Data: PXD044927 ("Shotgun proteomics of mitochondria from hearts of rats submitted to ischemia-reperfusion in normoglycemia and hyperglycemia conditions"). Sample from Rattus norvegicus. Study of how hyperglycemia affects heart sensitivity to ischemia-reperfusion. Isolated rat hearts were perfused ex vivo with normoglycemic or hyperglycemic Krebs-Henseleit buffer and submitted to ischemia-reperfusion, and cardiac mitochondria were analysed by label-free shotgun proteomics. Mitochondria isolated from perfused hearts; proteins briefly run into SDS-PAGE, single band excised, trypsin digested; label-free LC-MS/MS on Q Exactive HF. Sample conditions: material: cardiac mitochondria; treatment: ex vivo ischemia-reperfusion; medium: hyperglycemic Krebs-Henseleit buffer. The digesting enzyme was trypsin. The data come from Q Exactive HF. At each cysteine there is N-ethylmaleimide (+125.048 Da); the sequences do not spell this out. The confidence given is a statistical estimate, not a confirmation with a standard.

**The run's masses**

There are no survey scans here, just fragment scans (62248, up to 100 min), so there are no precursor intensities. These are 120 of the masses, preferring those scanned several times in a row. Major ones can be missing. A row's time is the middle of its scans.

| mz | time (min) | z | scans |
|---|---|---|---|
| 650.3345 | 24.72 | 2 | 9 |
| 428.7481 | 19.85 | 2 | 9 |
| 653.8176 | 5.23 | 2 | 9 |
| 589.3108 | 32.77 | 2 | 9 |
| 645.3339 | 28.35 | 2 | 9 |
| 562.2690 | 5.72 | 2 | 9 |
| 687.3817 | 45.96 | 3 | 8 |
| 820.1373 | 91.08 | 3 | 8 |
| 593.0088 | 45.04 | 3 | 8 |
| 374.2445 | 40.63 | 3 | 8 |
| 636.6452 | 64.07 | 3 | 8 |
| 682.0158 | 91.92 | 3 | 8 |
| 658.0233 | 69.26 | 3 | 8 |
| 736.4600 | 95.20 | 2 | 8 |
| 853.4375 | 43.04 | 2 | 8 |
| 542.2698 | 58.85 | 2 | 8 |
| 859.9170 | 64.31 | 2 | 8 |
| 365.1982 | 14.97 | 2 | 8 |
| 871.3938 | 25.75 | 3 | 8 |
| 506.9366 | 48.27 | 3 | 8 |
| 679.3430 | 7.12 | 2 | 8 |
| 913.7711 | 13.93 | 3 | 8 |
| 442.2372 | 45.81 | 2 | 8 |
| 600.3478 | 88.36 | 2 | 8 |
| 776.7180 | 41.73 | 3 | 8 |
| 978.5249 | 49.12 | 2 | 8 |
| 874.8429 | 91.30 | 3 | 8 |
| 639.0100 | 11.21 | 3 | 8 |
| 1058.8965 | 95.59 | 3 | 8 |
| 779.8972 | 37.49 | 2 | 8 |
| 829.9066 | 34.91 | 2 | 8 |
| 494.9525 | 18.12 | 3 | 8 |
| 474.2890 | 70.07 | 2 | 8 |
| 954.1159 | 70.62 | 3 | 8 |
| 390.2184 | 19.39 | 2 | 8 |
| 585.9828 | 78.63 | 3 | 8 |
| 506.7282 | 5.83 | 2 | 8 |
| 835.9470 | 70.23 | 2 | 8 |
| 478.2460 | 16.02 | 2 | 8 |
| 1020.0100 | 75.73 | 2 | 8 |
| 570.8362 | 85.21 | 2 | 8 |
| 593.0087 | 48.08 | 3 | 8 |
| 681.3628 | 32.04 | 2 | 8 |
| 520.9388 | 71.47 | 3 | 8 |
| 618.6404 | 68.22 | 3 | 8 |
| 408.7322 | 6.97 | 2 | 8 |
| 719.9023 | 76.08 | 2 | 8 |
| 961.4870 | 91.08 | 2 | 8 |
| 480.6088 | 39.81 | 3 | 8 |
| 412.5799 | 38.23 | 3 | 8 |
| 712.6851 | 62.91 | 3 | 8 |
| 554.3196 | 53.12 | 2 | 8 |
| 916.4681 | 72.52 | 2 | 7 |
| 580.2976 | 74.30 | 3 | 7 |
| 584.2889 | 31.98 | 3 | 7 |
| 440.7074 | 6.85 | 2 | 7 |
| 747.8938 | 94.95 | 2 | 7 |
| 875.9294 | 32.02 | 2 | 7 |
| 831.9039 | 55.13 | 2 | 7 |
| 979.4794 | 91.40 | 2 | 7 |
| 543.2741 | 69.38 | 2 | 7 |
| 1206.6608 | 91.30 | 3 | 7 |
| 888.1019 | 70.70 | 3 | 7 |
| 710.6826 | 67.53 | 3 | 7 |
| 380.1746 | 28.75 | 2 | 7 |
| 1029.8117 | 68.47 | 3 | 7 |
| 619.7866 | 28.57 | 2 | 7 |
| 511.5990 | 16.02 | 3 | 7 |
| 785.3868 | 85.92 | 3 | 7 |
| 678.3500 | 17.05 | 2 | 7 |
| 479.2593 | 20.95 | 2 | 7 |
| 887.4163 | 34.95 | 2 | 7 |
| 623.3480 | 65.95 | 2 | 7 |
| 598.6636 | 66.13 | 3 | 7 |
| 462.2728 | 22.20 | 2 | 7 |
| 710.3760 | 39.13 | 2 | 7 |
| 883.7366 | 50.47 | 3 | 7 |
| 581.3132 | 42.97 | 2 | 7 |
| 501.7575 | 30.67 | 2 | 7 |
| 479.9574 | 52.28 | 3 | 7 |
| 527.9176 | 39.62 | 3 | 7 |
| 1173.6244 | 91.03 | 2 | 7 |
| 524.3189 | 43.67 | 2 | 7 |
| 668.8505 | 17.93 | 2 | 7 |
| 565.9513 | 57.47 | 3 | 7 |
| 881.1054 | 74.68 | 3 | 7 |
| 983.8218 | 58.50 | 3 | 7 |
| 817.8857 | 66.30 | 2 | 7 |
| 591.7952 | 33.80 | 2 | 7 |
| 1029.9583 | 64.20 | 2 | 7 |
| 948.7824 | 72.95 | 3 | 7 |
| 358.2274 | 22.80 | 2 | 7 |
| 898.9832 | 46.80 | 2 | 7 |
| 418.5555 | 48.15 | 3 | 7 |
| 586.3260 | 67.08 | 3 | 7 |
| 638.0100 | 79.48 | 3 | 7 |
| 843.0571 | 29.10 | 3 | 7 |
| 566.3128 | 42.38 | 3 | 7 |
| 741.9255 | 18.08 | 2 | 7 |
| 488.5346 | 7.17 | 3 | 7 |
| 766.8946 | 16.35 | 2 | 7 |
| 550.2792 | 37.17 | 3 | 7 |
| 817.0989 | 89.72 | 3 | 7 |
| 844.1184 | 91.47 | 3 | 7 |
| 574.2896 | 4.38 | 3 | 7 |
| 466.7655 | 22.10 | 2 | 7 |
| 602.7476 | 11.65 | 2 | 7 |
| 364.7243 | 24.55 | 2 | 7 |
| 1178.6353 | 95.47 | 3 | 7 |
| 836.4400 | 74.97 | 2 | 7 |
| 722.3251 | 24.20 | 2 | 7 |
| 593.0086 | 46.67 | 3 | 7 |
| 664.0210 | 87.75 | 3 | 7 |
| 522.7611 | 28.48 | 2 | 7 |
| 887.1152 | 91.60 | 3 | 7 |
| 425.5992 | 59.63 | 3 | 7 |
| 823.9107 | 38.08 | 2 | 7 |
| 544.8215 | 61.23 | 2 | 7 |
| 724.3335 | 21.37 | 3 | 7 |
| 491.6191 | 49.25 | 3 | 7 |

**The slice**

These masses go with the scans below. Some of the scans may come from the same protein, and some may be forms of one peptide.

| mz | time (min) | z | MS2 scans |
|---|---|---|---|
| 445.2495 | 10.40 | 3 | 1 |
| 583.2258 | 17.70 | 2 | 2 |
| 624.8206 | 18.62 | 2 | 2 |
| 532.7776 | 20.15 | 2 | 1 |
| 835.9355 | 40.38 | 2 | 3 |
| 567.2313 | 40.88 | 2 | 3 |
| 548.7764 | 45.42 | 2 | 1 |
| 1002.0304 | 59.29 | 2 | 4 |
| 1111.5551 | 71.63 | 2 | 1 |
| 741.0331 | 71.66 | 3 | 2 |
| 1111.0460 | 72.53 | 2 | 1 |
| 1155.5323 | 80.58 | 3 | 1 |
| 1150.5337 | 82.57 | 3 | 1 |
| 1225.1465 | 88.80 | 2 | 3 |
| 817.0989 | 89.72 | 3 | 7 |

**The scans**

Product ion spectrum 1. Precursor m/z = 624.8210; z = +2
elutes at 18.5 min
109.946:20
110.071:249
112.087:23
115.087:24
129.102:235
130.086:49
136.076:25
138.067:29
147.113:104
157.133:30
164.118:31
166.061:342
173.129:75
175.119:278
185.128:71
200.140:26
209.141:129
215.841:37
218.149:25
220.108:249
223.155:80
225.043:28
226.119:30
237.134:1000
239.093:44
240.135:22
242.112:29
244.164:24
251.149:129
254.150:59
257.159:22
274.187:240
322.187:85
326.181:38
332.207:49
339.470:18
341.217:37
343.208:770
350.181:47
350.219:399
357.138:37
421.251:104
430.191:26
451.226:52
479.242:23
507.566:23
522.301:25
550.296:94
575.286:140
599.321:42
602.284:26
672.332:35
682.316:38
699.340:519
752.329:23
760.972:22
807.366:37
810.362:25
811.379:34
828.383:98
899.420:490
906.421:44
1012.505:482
Explained peaks: 175.119 y1 +R | 343.208 y3 +PA | 602.284 y6 +SGD | 699.340 y7 +P | 828.383 y8 +E | 899.420 y9 +A | 1012.505 y10 +L | 575.286 y11^2 +H | 237.134 b2 +VH | 350.219 b3 +L | 421.251 b4 +A | 550.296 b5 +E | 906.421 b9 | 326.181 y3-NH3 | 682.316 y7-NH3 | 810.362 y8-H2O | 332.207 b3-H2O | 209.141 a2 | 522.301 a5 | 157.133 internal LA-CO | 185.128 internal LA | 223.155 internal HL-CO | 242.112 internal PSG | 251.149 internal HL | 322.187 internal HLA | 357.138 internal PSGD | 451.226 internal HLAE | 110.071 imm H | 112.087 imm R-NH3
Peptide: VHLAEPSGDPAR (99%)
From: 14 kDa phosphohistidine phosphatase (Phpt1, A6JT83)

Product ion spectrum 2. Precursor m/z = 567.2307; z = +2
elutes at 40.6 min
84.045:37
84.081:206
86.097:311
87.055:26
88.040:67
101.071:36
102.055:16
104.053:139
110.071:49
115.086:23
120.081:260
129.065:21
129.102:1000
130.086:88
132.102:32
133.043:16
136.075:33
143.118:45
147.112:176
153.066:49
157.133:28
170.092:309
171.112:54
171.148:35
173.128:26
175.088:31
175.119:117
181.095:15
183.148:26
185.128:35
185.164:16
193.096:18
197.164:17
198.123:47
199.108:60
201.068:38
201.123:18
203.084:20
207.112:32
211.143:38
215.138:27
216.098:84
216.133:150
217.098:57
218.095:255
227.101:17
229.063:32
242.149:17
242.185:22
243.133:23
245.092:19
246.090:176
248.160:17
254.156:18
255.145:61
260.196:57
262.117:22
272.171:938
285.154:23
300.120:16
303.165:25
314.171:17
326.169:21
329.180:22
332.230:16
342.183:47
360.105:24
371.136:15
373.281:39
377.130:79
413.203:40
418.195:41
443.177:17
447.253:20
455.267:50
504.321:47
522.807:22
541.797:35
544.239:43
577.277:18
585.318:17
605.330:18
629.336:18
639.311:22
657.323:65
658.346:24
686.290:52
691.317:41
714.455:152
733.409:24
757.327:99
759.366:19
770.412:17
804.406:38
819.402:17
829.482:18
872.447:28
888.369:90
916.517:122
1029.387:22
Explained peaks: 175.119 y1 +R | 272.171 y2 +P | 686.290 y5 +ACD | 757.327 y6 +A | 888.369 y7 +M | 246.090 b2 +NM | 377.130 b3 +M | 255.145 y2-NH3 | 229.063 b2-NH3 | 360.105 b3-NH3 | 87.055 a1 | 218.095 a2 | 371.136 internal AAC | 88.040 imm D | 104.053 imm M
Peptide: NMMAACDPR (99%)
From: Tubulin beta-4B chain (Tubb4b, Q6P9T8) (or a close relative)
Further peaks fit a co-eluting peptide: SKSDPIMLLK (2+, m/z 566.33): 147.112 y1 | 216.133 b2 | 260.196 y2 | 303.165 b3 | 373.281 y3 | 418.195 b4 | 504.321 y4 | 714.455 y6 | 759.366 b7 | 829.482 y7 | 872.447 b8 | 916.517 y8

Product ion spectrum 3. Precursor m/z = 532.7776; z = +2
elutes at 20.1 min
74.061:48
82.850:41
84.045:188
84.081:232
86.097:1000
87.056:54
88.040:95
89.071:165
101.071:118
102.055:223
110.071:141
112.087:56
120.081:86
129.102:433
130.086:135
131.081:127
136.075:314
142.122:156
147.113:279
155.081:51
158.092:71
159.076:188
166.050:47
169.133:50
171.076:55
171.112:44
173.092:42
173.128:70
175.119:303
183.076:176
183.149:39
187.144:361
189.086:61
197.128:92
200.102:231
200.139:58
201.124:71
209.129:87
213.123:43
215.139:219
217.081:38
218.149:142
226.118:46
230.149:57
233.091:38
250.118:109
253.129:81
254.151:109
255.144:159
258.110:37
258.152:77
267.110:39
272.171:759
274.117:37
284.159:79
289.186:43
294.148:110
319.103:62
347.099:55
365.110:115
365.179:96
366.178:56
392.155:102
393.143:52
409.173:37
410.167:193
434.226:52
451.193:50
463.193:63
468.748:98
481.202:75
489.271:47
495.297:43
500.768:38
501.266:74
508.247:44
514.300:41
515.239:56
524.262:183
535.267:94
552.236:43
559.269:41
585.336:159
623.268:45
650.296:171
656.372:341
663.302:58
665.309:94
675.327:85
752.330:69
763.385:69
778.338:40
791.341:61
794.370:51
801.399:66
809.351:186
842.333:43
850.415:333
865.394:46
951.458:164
Explained peaks: 147.113 y1 +K | 218.149 y2 +A | 434.226 y4 +SE | 535.267 y5 +T | 650.296 y6 +D | 763.385 y7 +I | 850.415 y8 +S | 951.458 y9 +T | 215.139 b2 +IT | 129.102 y1-H2O | 130.086 y1-NH3 | 200.139 y2-H2O | 201.124 y2-NH3 | 197.128 b2-H2O | 284.159 b3-H2O | 187.144 a2 | 524.262 p-NH3^2 | 74.061 imm T | 84.045 imm E-H2O | 84.081 imm K-NH3 | 86.097 imm L/I | 88.040 imm D | 102.055 imm E
Peptide: ITSIDTSEAK (99%)
From: Xanthine dehydrogenase/oxidase (Xdh, P22985)

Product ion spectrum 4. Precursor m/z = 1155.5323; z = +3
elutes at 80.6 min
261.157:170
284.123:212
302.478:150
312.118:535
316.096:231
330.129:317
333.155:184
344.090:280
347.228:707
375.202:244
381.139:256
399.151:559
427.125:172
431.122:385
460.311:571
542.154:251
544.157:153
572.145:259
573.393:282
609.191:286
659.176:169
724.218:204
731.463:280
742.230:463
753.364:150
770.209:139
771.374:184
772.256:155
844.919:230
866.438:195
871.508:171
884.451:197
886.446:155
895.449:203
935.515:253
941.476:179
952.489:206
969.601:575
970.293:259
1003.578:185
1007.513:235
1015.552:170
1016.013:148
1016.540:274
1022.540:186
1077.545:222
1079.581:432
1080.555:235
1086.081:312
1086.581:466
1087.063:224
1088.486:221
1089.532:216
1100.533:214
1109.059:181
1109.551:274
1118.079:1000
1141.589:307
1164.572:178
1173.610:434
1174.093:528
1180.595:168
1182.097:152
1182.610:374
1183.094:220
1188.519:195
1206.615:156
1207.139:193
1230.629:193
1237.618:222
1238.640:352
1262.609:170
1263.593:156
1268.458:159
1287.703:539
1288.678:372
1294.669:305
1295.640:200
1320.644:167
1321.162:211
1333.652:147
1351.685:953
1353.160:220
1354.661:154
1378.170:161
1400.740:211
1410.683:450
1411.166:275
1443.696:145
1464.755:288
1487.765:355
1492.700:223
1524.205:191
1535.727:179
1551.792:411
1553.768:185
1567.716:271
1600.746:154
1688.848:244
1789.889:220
Explained peaks: 347.228 y3 +ISK | 460.311 y4 +L | 573.393 y5 +L | 731.463 y7 +GT | 935.515 y9 +GM[Oxidation] | 1022.540 y10 +S | 1079.581 y11 +G | 1180.595 y12 +T | 1237.618 y13 +G | 1294.669 y14 +G | 1351.685 y15 +G | 1464.755 y16 +L | 1551.792 y17 +S | 1688.848 y18 +H | 844.919 y18^2 | 1789.889 y19 +T | 895.449 y19^2 | 1016.013 y21^2 +QL | 1118.079 y23^2 +GF | 1182.097 y24^2 +Q | 1238.640 y25^2 +L | 1524.205 y28^2 +CDC | 1567.716 y29^2 +S | 330.129 b3 +EAE | 1333.652 y15-H2O | 886.446 y19-H2O^2 | 1007.513 y21-NH3^2 | 1080.555 y22-H2O^2 | 1109.059 y23-H2O^2 | 1109.551 y23-NH3^2 | 1173.610 y24-NH3^2 | 1535.727 y29-CH4SO^2 | 312.118 b3-H2O | 399.151 b4-H2O | 742.230 b6-H2O | 970.293 b7-H2O | 1268.458 b10-H2O | 316.096 internal SC | 333.155 internal QGF | 344.090 internal CD | 431.122 internal SCD | 572.145 internal CDC | 659.176 internal SCDC
Peptide: EAESCDCLQGFQLTHSLGGGTGSGM[Oxidation]GTLLISK via the M+1 peak (99%)
From: Tubulin beta-4B chain (Tubb4b, Q6P9T8) (or a close relative)

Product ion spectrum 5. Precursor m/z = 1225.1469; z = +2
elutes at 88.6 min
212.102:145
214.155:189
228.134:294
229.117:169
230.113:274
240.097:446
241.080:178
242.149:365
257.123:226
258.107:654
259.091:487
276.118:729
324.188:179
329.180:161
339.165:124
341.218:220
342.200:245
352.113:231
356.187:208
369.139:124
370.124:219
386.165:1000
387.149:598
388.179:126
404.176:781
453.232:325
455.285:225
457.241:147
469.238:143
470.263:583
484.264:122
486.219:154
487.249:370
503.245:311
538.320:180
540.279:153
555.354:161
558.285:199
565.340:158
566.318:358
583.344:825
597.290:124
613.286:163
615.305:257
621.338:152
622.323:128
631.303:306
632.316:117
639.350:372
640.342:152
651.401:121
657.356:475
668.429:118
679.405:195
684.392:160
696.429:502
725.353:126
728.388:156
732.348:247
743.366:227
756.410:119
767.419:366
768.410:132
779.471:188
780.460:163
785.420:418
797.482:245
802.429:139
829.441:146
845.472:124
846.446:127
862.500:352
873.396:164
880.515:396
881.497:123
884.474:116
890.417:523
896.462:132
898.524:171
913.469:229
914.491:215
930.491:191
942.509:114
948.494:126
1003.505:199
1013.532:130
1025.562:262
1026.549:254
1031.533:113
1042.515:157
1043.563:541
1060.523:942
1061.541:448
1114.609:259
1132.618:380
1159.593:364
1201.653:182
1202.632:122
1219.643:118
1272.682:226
Explained peaks: 276.118 y2 +QE | 404.176 y3 +Q | 503.245 y4 +V | 631.303 y5 +Q | 732.348 y6 +T | 890.417 y8 +GT | 1003.505 y9 +I | 1060.523 y10 +G | 1159.593 y11 +V | 242.149 b2 +QI | 341.218 b3 +V | 470.263 b4 +E | 583.344 b5 +I | 696.429 b6 +L | 797.482 b7 +T | 898.524 b8 +T | 1132.618 b10 +YA | 1219.643 b11 +S | 258.107 y2-H2O | 259.091 y2-NH3 | 386.165 y3-H2O | 387.149 y3-NH3 | 486.219 y4-NH3 | 613.286 y5-H2O | 873.396 y8-NH3 | 1042.515 y10-H2O | 324.188 b3-NH3 | 453.232 b4-NH3 | 565.340 b5-H2O | 566.318 b5-NH3 | 679.405 b6-NH3 | 779.471 b7-H2O | 880.515 b8-H2O | 881.497 b8-NH3 | 1043.563 b9-H2O | 1114.609 b10-H2O | 1201.653 b11-H2O | 1202.632 b11-NH3 | 1272.682 b12-H2O | 214.155 a2 | 668.429 a6 | 212.102 internal TQ-H2O | 228.134 internal QV | 229.117 internal VE | 230.113 internal TQ | 257.123 internal QQ | 329.180 internal TQV | 342.200 internal IVE | 388.179 internal GTTQ | 455.285 internal IVEI | 457.241 internal TQVQ
Peptide: QIVEILTTYASAVGIGTTQVQQE (99%)
From: MICOS complex subunit MIC60 (Immt, A0A8I5Y0P8)

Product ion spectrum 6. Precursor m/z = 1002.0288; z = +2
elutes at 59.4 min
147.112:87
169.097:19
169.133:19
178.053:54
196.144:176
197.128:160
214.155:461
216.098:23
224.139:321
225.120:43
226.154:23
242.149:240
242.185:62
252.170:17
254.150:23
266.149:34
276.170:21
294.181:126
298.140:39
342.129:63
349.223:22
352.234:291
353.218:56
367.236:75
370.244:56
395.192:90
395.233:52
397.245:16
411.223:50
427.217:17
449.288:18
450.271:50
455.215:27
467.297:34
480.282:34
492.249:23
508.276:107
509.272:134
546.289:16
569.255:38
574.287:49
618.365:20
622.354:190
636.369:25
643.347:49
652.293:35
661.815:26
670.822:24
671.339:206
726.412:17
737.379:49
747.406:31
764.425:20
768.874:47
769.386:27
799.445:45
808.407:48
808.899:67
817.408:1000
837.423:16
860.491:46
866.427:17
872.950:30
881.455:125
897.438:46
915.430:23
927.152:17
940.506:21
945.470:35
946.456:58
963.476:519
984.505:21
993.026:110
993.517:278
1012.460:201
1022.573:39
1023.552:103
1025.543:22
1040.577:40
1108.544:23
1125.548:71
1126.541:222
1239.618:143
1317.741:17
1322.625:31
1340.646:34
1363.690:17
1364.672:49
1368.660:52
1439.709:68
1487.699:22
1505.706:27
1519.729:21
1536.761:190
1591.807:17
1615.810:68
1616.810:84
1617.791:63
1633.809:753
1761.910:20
Explained peaks: 147.112 y1 +K | 294.181 y2 +F | 395.233 y3 +T | 509.272 y4 +N | 622.354 y5 +I | 737.379 y6 +D | 866.427 y7 +E | 963.476 y8 +P | 1126.541 y9 +Y | 1239.618 y10 +L | 1368.660 y11 +E | 1439.709 y12 +A | 1536.761 y13 +P | 768.874 y13^2 | 1633.809 y14 +P | 817.408 y14^2 | 1761.910 y15 +K | 881.455 y15^2 | 242.149 b2 +QL | 370.244 b3 +K | 467.297 b4 +P | 764.425 b7 +PAE | 1040.577 b9 +LY | 276.170 y2-H2O | 492.249 y4-NH3 | 945.470 y8-H2O | 946.456 y8-NH3 | 1519.729 y13-NH3 | 1615.810 y14-H2O | 808.407 y14-H2O^2 | 808.899 y14-NH3^2 | 872.950 y15-NH3^2 | 224.139 b2-H2O | 225.120 b2-NH3 | 352.234 b3-H2O | 353.218 b3-NH3 | 449.288 b4-H2O | 450.271 b4-NH3 | 618.365 b6-NH3 | 747.406 b7-NH3 | 860.491 b8-NH3 | 1022.573 b9-H2O | 1023.552 b9-NH3 | 1363.690 b12-H2O | 1364.672 b12-NH3 | 1591.807 b14-NH3 | 214.155 a2 | 993.026 p-H2O^2 | 993.517 p-NH3^2 | 169.097 internal PA | 216.098 internal NT | 226.154 internal KP | 242.185 internal LK | 266.149 internal PPA | 298.140 internal PAE | 342.129 internal PED | 395.192 internal PPAE | 411.223 internal PAEL | 455.215 internal PEDI | 508.276 internal PPAEL | 569.255 internal PEDIN | 574.287 internal PAELY | 671.339 internal PPAELY | 1616.810 y14-H2O isotope
Peptide: QLKPPAELYPEDINTFK (99%)
From: MICOS complex subunit MIC60 (Immt, A0A8I5Y0P8)

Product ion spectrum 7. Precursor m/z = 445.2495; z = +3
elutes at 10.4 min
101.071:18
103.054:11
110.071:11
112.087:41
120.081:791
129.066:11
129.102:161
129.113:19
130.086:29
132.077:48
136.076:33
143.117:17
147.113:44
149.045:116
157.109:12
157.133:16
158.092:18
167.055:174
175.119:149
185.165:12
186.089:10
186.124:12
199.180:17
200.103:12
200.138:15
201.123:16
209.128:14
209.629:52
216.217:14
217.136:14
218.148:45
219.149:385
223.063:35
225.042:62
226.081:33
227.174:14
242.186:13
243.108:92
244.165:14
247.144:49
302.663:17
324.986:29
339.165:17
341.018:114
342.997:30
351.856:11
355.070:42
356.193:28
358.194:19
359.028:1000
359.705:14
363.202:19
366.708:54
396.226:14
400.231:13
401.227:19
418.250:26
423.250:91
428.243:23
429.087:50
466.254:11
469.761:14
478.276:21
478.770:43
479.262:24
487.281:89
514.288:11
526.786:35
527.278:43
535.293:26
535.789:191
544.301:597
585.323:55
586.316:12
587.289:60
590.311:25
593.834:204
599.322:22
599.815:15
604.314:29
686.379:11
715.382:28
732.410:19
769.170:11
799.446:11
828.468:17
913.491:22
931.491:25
Explained peaks: 175.119 y1 +R | 418.250 y3 +SR | 209.629 y3^2 | 604.314 y5 +GE | 302.663 y5^2 | 732.410 y6 +K | 366.708 y6^2 | 423.250 y7^2 +L | 487.281 y8^2 +Q | 544.301 y9^2 +N | 363.202 y9^3 | 593.834 y10^2 +V | 396.226 y10^3 | 247.144 b2 +FV | 157.109 y1-H2O | 158.092 y1-NH3 | 401.227 y3-NH3 | 587.289 y5-NH3 | 715.382 y6-NH3 | 358.194 y6-NH3^2 | 828.468 y7-NH3 | 478.276 y8-H2O^2 | 478.770 y8-NH3^2 | 535.293 y9-H2O^2 | 535.789 y9-NH3^2 | 585.323 y10-NH3^2 | 219.149 a2 | 186.124 internal KG | 242.186 internal LK | 243.108 internal NQ | 356.193 internal NQL | 101.071 imm Q | 112.087 imm R-NH3 | 120.081 imm F | 129.113 imm R
Peptide: FVNQLKGESRR (99%)
From: MICOS complex subunit MIC60 (Immt, A0A8I5Y0P8)

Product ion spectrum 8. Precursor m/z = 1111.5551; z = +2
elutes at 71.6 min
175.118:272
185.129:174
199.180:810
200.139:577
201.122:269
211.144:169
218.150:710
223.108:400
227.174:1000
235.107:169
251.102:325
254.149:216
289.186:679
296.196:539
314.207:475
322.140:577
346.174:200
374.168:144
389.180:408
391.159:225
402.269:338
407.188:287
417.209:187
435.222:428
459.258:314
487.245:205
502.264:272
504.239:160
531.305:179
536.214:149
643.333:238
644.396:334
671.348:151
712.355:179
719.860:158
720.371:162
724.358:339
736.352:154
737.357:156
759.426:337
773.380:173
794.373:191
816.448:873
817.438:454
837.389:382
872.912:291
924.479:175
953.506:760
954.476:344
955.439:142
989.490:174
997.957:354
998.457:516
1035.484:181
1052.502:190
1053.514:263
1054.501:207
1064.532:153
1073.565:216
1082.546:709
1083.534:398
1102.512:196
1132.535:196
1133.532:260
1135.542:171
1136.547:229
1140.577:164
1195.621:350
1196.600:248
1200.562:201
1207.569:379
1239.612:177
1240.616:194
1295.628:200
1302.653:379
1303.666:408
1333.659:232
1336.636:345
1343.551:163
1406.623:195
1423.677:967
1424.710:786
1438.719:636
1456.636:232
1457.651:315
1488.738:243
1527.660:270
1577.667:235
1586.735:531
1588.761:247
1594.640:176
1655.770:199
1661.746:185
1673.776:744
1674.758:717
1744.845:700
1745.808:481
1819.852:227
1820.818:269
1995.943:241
Explained peaks: 218.150 y2 +AK | 289.186 y3 +A | 402.269 y4 +L | 531.305 y5 +E | 644.396 y6 +L | 759.426 y7 +D | 816.448 y8 +G | 953.506 y9 +H | 1082.546 y10 +E | 1195.621 y11 +I | 1423.677 y12 +C | 712.355 y12^2 | 1586.735 y13 +Y | 1673.776 y14 +S | 837.389 y14^2 | 1744.845 y15 +A | 872.912 y15^2 | 997.957 y17^2 +SY | 1054.501 y18^2 +L | 227.174 b2 +LL | 314.207 b3 +S | 1577.667 b13 | 1819.852 b15 +LE | 200.139 y2-H2O | 201.122 y2-NH3 | 1064.532 y10-H2O | 1655.770 y14-H2O | 296.196 b3-H2O | 459.258 b4-H2O | 199.180 a2 | 1102.512 p-NH3^2 | 185.129 internal LA | 223.108 internal SY-CO | 235.107 internal YA | 251.102 internal SY | 322.140 internal SYA | 435.222 internal LSYA | 998.457 y17^2 isotope
Peptide: LLSYASYCIEHGDLELAAK via the M+1 peak (99%)
From: MICOS complex subunit MIC60 (Immt, A0A8I5Y0P8)

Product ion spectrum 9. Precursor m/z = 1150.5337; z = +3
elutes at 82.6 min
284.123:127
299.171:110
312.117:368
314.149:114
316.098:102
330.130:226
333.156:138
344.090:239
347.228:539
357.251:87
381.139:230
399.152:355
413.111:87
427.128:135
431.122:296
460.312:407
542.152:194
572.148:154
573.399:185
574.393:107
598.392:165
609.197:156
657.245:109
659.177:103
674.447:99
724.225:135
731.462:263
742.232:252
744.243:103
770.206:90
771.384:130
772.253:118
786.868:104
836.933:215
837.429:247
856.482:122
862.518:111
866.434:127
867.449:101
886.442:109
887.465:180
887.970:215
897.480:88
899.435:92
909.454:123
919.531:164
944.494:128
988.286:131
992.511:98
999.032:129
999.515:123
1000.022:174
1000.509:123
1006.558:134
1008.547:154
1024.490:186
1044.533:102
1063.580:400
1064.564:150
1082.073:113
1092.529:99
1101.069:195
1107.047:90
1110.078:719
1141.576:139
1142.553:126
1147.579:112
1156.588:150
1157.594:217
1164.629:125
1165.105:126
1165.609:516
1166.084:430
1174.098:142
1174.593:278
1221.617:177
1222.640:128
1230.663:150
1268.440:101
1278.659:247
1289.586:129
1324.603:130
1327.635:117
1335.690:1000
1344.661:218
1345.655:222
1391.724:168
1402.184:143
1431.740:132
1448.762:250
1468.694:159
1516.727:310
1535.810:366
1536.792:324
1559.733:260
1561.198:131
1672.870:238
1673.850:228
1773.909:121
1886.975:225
Explained peaks: 347.228 y3 +ISK | 460.312 y4 +L | 573.399 y5 +L | 674.447 y6 +T | 731.462 y7 +G | 862.518 y8 +M | 919.531 y9 +G | 1006.558 y10 +S | 1063.580 y11 +G | 1164.629 y12 +T | 1278.659 y14 +GG | 1335.690 y15 +G | 1448.762 y16 +L | 1535.810 y17 +S | 1672.870 y18 +H | 836.933 y18^2 | 1773.909 y19 +T | 887.465 y19^2 | 1886.975 y20 +L | 1110.078 y23^2 +GFQ | 1174.098 y24^2 +Q | 1230.663 y25^2 +L | 1344.661 y26^2 +C | 1402.184 y27^2 +D | 1559.733 y29^2 +SC | 330.130 b3 +EAE | 988.286 b7 | 1431.740 y16-NH3 | 999.032 y21-H2O^2 | 999.515 y21-NH3^2 | 1101.069 y23-H2O^2 | 1165.105 y24-H2O^2 | 1165.609 y24-NH3^2 | 312.117 b3-H2O | 399.152 b4-H2O | 742.232 b6-H2O | 1268.440 b10-H2O | 299.171 internal LQG | 316.098 internal SC | 333.156 internal QGF | 344.090 internal CD | 413.111 internal SCD-H2O | 431.122 internal SCD | 572.148 internal CDC | 659.177 internal SCDC | 837.429 y18^2 isotope | 887.970 y19^2 isotope | 1000.022 y21-NH3^2 isotope | 1174.593 y24^2 isotope
Peptide: EAESCDCLQGFQLTHSLGGGTGSGMGTLLISK via the M+2 peak (99%)
From: Tubulin beta-4B chain (Tubb4b, Q6P9T8) (or a close relative)

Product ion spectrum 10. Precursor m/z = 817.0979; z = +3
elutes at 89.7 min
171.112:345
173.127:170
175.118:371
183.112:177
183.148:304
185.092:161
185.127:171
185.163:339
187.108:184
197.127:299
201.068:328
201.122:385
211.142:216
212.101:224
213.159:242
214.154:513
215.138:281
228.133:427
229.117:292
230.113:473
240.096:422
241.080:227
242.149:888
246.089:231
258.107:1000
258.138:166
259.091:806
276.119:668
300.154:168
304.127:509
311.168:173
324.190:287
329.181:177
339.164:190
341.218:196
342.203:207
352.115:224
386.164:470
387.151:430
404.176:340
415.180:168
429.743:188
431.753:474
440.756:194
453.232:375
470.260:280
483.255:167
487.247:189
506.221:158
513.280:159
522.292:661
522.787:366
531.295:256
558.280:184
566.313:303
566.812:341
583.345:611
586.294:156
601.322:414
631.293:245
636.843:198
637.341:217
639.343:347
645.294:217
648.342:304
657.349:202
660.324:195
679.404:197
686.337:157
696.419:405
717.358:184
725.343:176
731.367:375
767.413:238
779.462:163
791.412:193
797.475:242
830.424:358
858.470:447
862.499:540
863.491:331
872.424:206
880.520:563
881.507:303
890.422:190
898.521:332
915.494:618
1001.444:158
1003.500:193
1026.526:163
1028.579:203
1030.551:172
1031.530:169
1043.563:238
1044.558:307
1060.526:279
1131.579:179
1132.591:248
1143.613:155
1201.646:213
Same neutral mass as scan 5, at another charge. Shared peaks include that scan's b6, b7, b8, y2, y3, y8, y9 and y10.
Explained peaks: 276.119 y2 +QE | 404.176 y3 +Q | 890.422 y8 | 1003.500 y9 +I | 1060.526 y10 +G | 242.149 b2 +QI | 341.218 b3 +V | 470.260 b4 +E | 583.345 b5 +I | 696.419 b6 +L | 797.475 b7 +T | 898.521 b8 +T | 258.107 y2-H2O | 259.091 y2-NH3 | 386.164 y3-H2O | 387.151 y3-NH3 | 324.190 b3-NH3 | 453.232 b4-NH3 | 566.313 b5-NH3 | 679.404 b6-NH3 | 779.462 b7-H2O | 880.520 b8-H2O | 1043.563 b9-H2O | 1044.558 b9-NH3 | 1201.646 b11-H2O | 214.154 a2 | 212.101 internal ASA-H2O | 228.133 internal AVG | 230.113 internal ASA | 329.181 internal TQV | 342.203 internal IVE
Peptide: QIVEILTTYASAVGIGTTQVQQE (99%)
From: MICOS complex subunit MIC60 (Immt, A0A8I5Y0P8)

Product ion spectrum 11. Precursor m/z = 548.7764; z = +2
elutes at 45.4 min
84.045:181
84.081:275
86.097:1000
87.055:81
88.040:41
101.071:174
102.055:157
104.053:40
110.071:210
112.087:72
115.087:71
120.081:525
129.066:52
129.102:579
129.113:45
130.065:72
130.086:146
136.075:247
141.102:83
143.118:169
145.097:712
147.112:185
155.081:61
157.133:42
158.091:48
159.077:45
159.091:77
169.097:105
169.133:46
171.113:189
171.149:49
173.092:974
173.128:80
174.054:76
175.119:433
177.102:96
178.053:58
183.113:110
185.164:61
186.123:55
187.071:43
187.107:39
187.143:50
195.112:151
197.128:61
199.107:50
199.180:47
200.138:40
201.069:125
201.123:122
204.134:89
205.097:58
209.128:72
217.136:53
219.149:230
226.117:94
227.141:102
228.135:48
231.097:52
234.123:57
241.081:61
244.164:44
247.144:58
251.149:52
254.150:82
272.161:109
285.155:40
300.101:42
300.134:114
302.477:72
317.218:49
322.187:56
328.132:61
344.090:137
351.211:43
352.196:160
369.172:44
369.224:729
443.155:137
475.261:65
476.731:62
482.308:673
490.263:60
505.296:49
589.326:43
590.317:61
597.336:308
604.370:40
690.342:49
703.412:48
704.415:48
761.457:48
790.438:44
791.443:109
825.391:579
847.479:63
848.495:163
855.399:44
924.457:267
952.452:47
Explained peaks: 175.119 y1 +R | 369.224 y3 +PP | 482.308 y4 +I | 597.336 y5 +D | 924.457 y7 +VC | 173.092 b2 +TA | 272.161 b3 +V | 158.091 y1-NH3 | 351.211 y3-H2O | 352.196 y3-NH3 | 155.081 b2-H2O | 254.150 b3-H2O | 145.097 a2 | 244.164 a3 | 143.118 internal AV-CO | 171.113 internal AV | 195.112 internal PP | 328.132 internal VC | 344.090 internal CD | 86.097 imm L/I | 88.040 imm D | 112.087 imm R-NH3 | 129.113 imm R
Peptide: TAVCDIPPR (99%)
From: Tubulin beta-4B chain (Tubb4b, Q6P9T8) (or a close relative)
Further peaks fit a co-eluting peptide: VFSGVVSTGLK (2+, m/z 547.32): 147.112 y1 | 247.144 b2 | 317.218 y3 | 490.263 b5 | 505.296 y5 | 604.370 y6

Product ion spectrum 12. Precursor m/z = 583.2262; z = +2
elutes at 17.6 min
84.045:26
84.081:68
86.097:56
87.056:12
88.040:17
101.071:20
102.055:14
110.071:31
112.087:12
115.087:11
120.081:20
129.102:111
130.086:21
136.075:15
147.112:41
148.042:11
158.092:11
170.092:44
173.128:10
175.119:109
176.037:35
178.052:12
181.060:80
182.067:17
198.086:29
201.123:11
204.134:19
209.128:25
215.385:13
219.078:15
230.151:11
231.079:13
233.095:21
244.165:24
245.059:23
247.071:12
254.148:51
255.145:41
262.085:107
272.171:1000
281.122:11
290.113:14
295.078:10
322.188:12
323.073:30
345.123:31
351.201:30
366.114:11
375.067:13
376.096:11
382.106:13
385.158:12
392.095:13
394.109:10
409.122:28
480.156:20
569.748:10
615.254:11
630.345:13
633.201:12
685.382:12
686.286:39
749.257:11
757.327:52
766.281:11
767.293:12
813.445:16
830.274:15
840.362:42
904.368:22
Relative to scan 2, the neutral mass is about 31.99 Da heavier. Shared peaks include that scan's y1, y2, y5 and y6. Moved by the same mass: scan 2's b3 to 409.122.
Explained peaks: 175.119 y1 +R | 272.171 y2 +P | 615.254 y4 +CD | 686.286 y5 +A | 757.327 y6 +A | 904.368 y7 +M[Oxidation] | 262.085 b2 +NM[Oxidation] | 409.122 b3 +M[Oxidation] | 480.156 b4 +A | 158.092 y1-NH3 | 255.145 y2-NH3 | 840.362 y7-CH4SO | 198.086 b2-CH4SO | 245.059 b2-NH3 | 345.123 b3-CH4SO | 392.095 b3-NH3 | 830.274 b7-CH4SO | 87.056 a1 | 219.078 internal M[Oxidation]A | 295.078 internal M[Oxidation]M[Oxidation] | 366.114 internal M[Oxidation]M[Oxidation]A | 88.040 imm D | 112.087 imm R-NH3
Peptide: NM[Oxidation]M[Oxidation]AACDPR (99%)
From: Tubulin beta-4B chain (Tubb4b, Q6P9T8) (or a close relative)

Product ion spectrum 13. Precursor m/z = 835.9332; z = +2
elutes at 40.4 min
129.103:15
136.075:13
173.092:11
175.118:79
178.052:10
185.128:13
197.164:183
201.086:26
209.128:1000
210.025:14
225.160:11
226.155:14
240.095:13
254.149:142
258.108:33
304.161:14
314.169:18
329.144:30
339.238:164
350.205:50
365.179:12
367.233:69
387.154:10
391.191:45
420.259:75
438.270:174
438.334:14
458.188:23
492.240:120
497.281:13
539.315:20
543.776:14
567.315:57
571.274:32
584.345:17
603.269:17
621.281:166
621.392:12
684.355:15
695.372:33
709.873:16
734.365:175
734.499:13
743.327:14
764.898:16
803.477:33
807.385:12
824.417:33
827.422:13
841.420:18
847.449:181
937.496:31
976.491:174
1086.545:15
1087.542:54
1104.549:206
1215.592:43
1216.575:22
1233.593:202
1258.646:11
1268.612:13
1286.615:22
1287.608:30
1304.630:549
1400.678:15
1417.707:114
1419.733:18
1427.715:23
Explained peaks: none
Peptide: no confident match

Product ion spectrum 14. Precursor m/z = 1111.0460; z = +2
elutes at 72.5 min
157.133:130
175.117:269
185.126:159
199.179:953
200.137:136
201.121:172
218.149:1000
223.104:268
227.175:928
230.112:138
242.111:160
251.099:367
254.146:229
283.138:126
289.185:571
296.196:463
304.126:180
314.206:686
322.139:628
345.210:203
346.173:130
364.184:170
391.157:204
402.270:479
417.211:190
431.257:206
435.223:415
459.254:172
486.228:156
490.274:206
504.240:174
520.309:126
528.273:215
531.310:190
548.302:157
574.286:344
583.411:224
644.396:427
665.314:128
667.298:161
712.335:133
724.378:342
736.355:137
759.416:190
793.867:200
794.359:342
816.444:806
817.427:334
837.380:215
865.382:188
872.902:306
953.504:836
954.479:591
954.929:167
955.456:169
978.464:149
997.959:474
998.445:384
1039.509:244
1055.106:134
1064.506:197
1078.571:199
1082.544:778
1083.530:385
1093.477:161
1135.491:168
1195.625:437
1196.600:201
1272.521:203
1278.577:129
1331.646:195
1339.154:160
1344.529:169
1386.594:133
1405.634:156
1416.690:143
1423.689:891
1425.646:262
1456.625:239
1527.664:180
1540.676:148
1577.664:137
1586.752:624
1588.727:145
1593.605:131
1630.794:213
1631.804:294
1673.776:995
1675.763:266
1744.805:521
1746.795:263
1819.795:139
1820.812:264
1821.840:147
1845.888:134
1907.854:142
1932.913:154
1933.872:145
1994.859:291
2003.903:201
Explained peaks: 218.149 y2 +AK | 289.185 y3 +A | 402.270 y4 +L | 531.310 y5 +E | 644.396 y6 +L | 759.416 y7 +D | 816.444 y8 +G | 953.504 y9 +H | 1082.544 y10 +E | 1195.625 y11 +I | 1423.689 y12 +C | 712.335 y12^2 | 1586.752 y13 +Y | 793.867 y13^2 | 1673.776 y14 +S | 837.380 y14^2 | 1744.805 y15 +A | 872.902 y15^2 | 1907.854 y16 +Y | 997.959 y17^2 +S | 227.175 b2 +LL | 314.206 b3 +S | 548.302 b5 +YA | 1405.634 b11 | 1577.664 b13 +GD | 1819.795 b15 +LE | 1932.913 b16 +L | 2003.903 b17 +A | 200.137 y2-H2O | 201.121 y2-NH3 | 296.196 b3-H2O | 459.254 b4-H2O | 199.179 a2 | 520.309 a5 | 157.133 internal LA-CO | 185.126 internal LA | 223.104 internal SY-CO | 251.099 internal SY | 304.126 internal SYA-H2O | 322.139 internal SYA | 346.173 internal LSY-H2O | 364.184 internal LSY | 435.223 internal LSYA | 1820.812 b15 isotope
Peptide: LLSYASYCIEHGDLELAAK (99%)
From: MICOS complex subunit MIC60 (Immt, A0A8I5Y0P8)

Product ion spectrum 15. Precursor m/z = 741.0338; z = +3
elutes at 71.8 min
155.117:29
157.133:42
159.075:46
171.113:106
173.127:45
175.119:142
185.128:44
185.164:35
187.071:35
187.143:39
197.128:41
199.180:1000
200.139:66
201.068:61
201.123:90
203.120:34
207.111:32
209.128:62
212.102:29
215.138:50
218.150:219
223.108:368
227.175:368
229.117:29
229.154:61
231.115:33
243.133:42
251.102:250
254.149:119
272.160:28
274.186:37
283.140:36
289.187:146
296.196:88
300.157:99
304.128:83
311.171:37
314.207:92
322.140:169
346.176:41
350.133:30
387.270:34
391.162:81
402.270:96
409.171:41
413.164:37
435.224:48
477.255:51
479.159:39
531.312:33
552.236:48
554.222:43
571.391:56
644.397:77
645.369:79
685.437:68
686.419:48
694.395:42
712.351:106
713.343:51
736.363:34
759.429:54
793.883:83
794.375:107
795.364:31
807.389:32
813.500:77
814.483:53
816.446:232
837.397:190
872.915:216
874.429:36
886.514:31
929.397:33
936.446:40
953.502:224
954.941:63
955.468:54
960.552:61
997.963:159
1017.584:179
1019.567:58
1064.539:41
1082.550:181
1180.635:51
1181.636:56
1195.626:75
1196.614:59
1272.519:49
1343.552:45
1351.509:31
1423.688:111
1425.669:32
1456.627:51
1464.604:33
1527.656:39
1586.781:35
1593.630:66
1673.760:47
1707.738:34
The same neutral mass as scan 14, at another charge. The peaks in common include scan 14's y10, y11, y12, y12^2, y13^2, y14^2, y15^2 and y17^2.
Explained peaks: 218.150 y2 +AK | 289.187 y3 +A | 402.270 y4 +L | 531.312 y5 +E | 644.397 y6 +L | 759.429 y7 +D | 816.446 y8 +G | 953.502 y9 +H | 477.255 y9^2 | 1082.550 y10 +E | 1195.626 y11 +I | 1423.688 y12 +C | 712.351 y12^2 | 793.883 y13^2 +Y | 837.397 y14^2 +S | 872.915 y15^2 +A | 997.963 y17^2 +SY | 227.175 b2 +LL | 314.207 b3 +S | 200.139 y2-H2O | 201.123 y2-NH3 | 272.160 y3-NH3 | 1064.539 y10-H2O | 296.196 b3-H2O | 199.180 a2 | 157.133 internal LA-CO | 159.075 internal AS | 185.128 internal LA | 215.138 internal IE-CO | 223.108 internal SY-CO | 229.117 internal DL | 243.133 internal IE | 251.102 internal SY | 304.128 internal SYA-H2O | 322.140 internal SYA | 409.171 internal SYAS | 435.224 internal LSYA | 479.159 internal SYC
Peptide: LLSYASYCIEHGDLELAAK (99%)
From: MICOS complex subunit MIC60 (Immt, A0A8I5Y0P8)

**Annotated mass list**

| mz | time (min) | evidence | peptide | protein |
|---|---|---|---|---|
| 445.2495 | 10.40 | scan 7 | FVNQLKGESRR | Immt |
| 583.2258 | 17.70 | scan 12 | NM[Oxidation]M[Oxidation]AACDPR | Tubb4b (or a close relative) |
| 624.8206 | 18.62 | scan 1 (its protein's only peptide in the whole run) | VHLAEPSGDPAR | Phpt1 (rests on one peptide) |
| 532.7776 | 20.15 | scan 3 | ITSIDTSEAK | Xdh |
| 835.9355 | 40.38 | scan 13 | no label | - |
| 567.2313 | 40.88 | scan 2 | NMMAACDPR | Tubb4b (or a close relative) |
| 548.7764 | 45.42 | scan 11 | TAVCDIPPR | Tubb4b (or a close relative) |
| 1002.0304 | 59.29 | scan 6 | QLKPPAELYPEDINTFK | Immt |
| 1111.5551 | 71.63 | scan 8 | LLSYASYCIEHGDLELAAK via the M+1 peak | Immt |
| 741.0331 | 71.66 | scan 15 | LLSYASYCIEHGDLELAAK | Immt |
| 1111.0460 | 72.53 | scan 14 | LLSYASYCIEHGDLELAAK | Immt |
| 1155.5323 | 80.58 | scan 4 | EAESCDCLQGFQLTHSLGGGTGSGM[Oxidation]GTLLISK via the M+1 peak | Tubb4b (or a close relative) |
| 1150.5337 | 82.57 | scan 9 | EAESCDCLQGFQLTHSLGGGTGSGMGTLLISK via the M+2 peak | Tubb4b (or a close relative) |
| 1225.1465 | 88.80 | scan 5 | QIVEILTTYASAVGIGTTQVQQE | Immt |
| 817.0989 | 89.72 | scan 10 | QIVEILTTYASAVGIGTTQVQQE | Immt |

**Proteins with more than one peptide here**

- Scans 2, 4, 9, 11 and 12: 3 peptides of Tubulin beta-4B chain (Tubb4b, Q6P9T8). These scans cover residues 123-154, 298-306 and 351-359 of its 445 residues. Each could also come from a close relative.
- Scans 5, 6, 7, 8, 10, 14 and 15: 4 peptides of MICOS complex subunit MIC60 (Immt, A0A8I5Y0P8). These scans cover residues 594-640 and 657-679 of its 679 residues.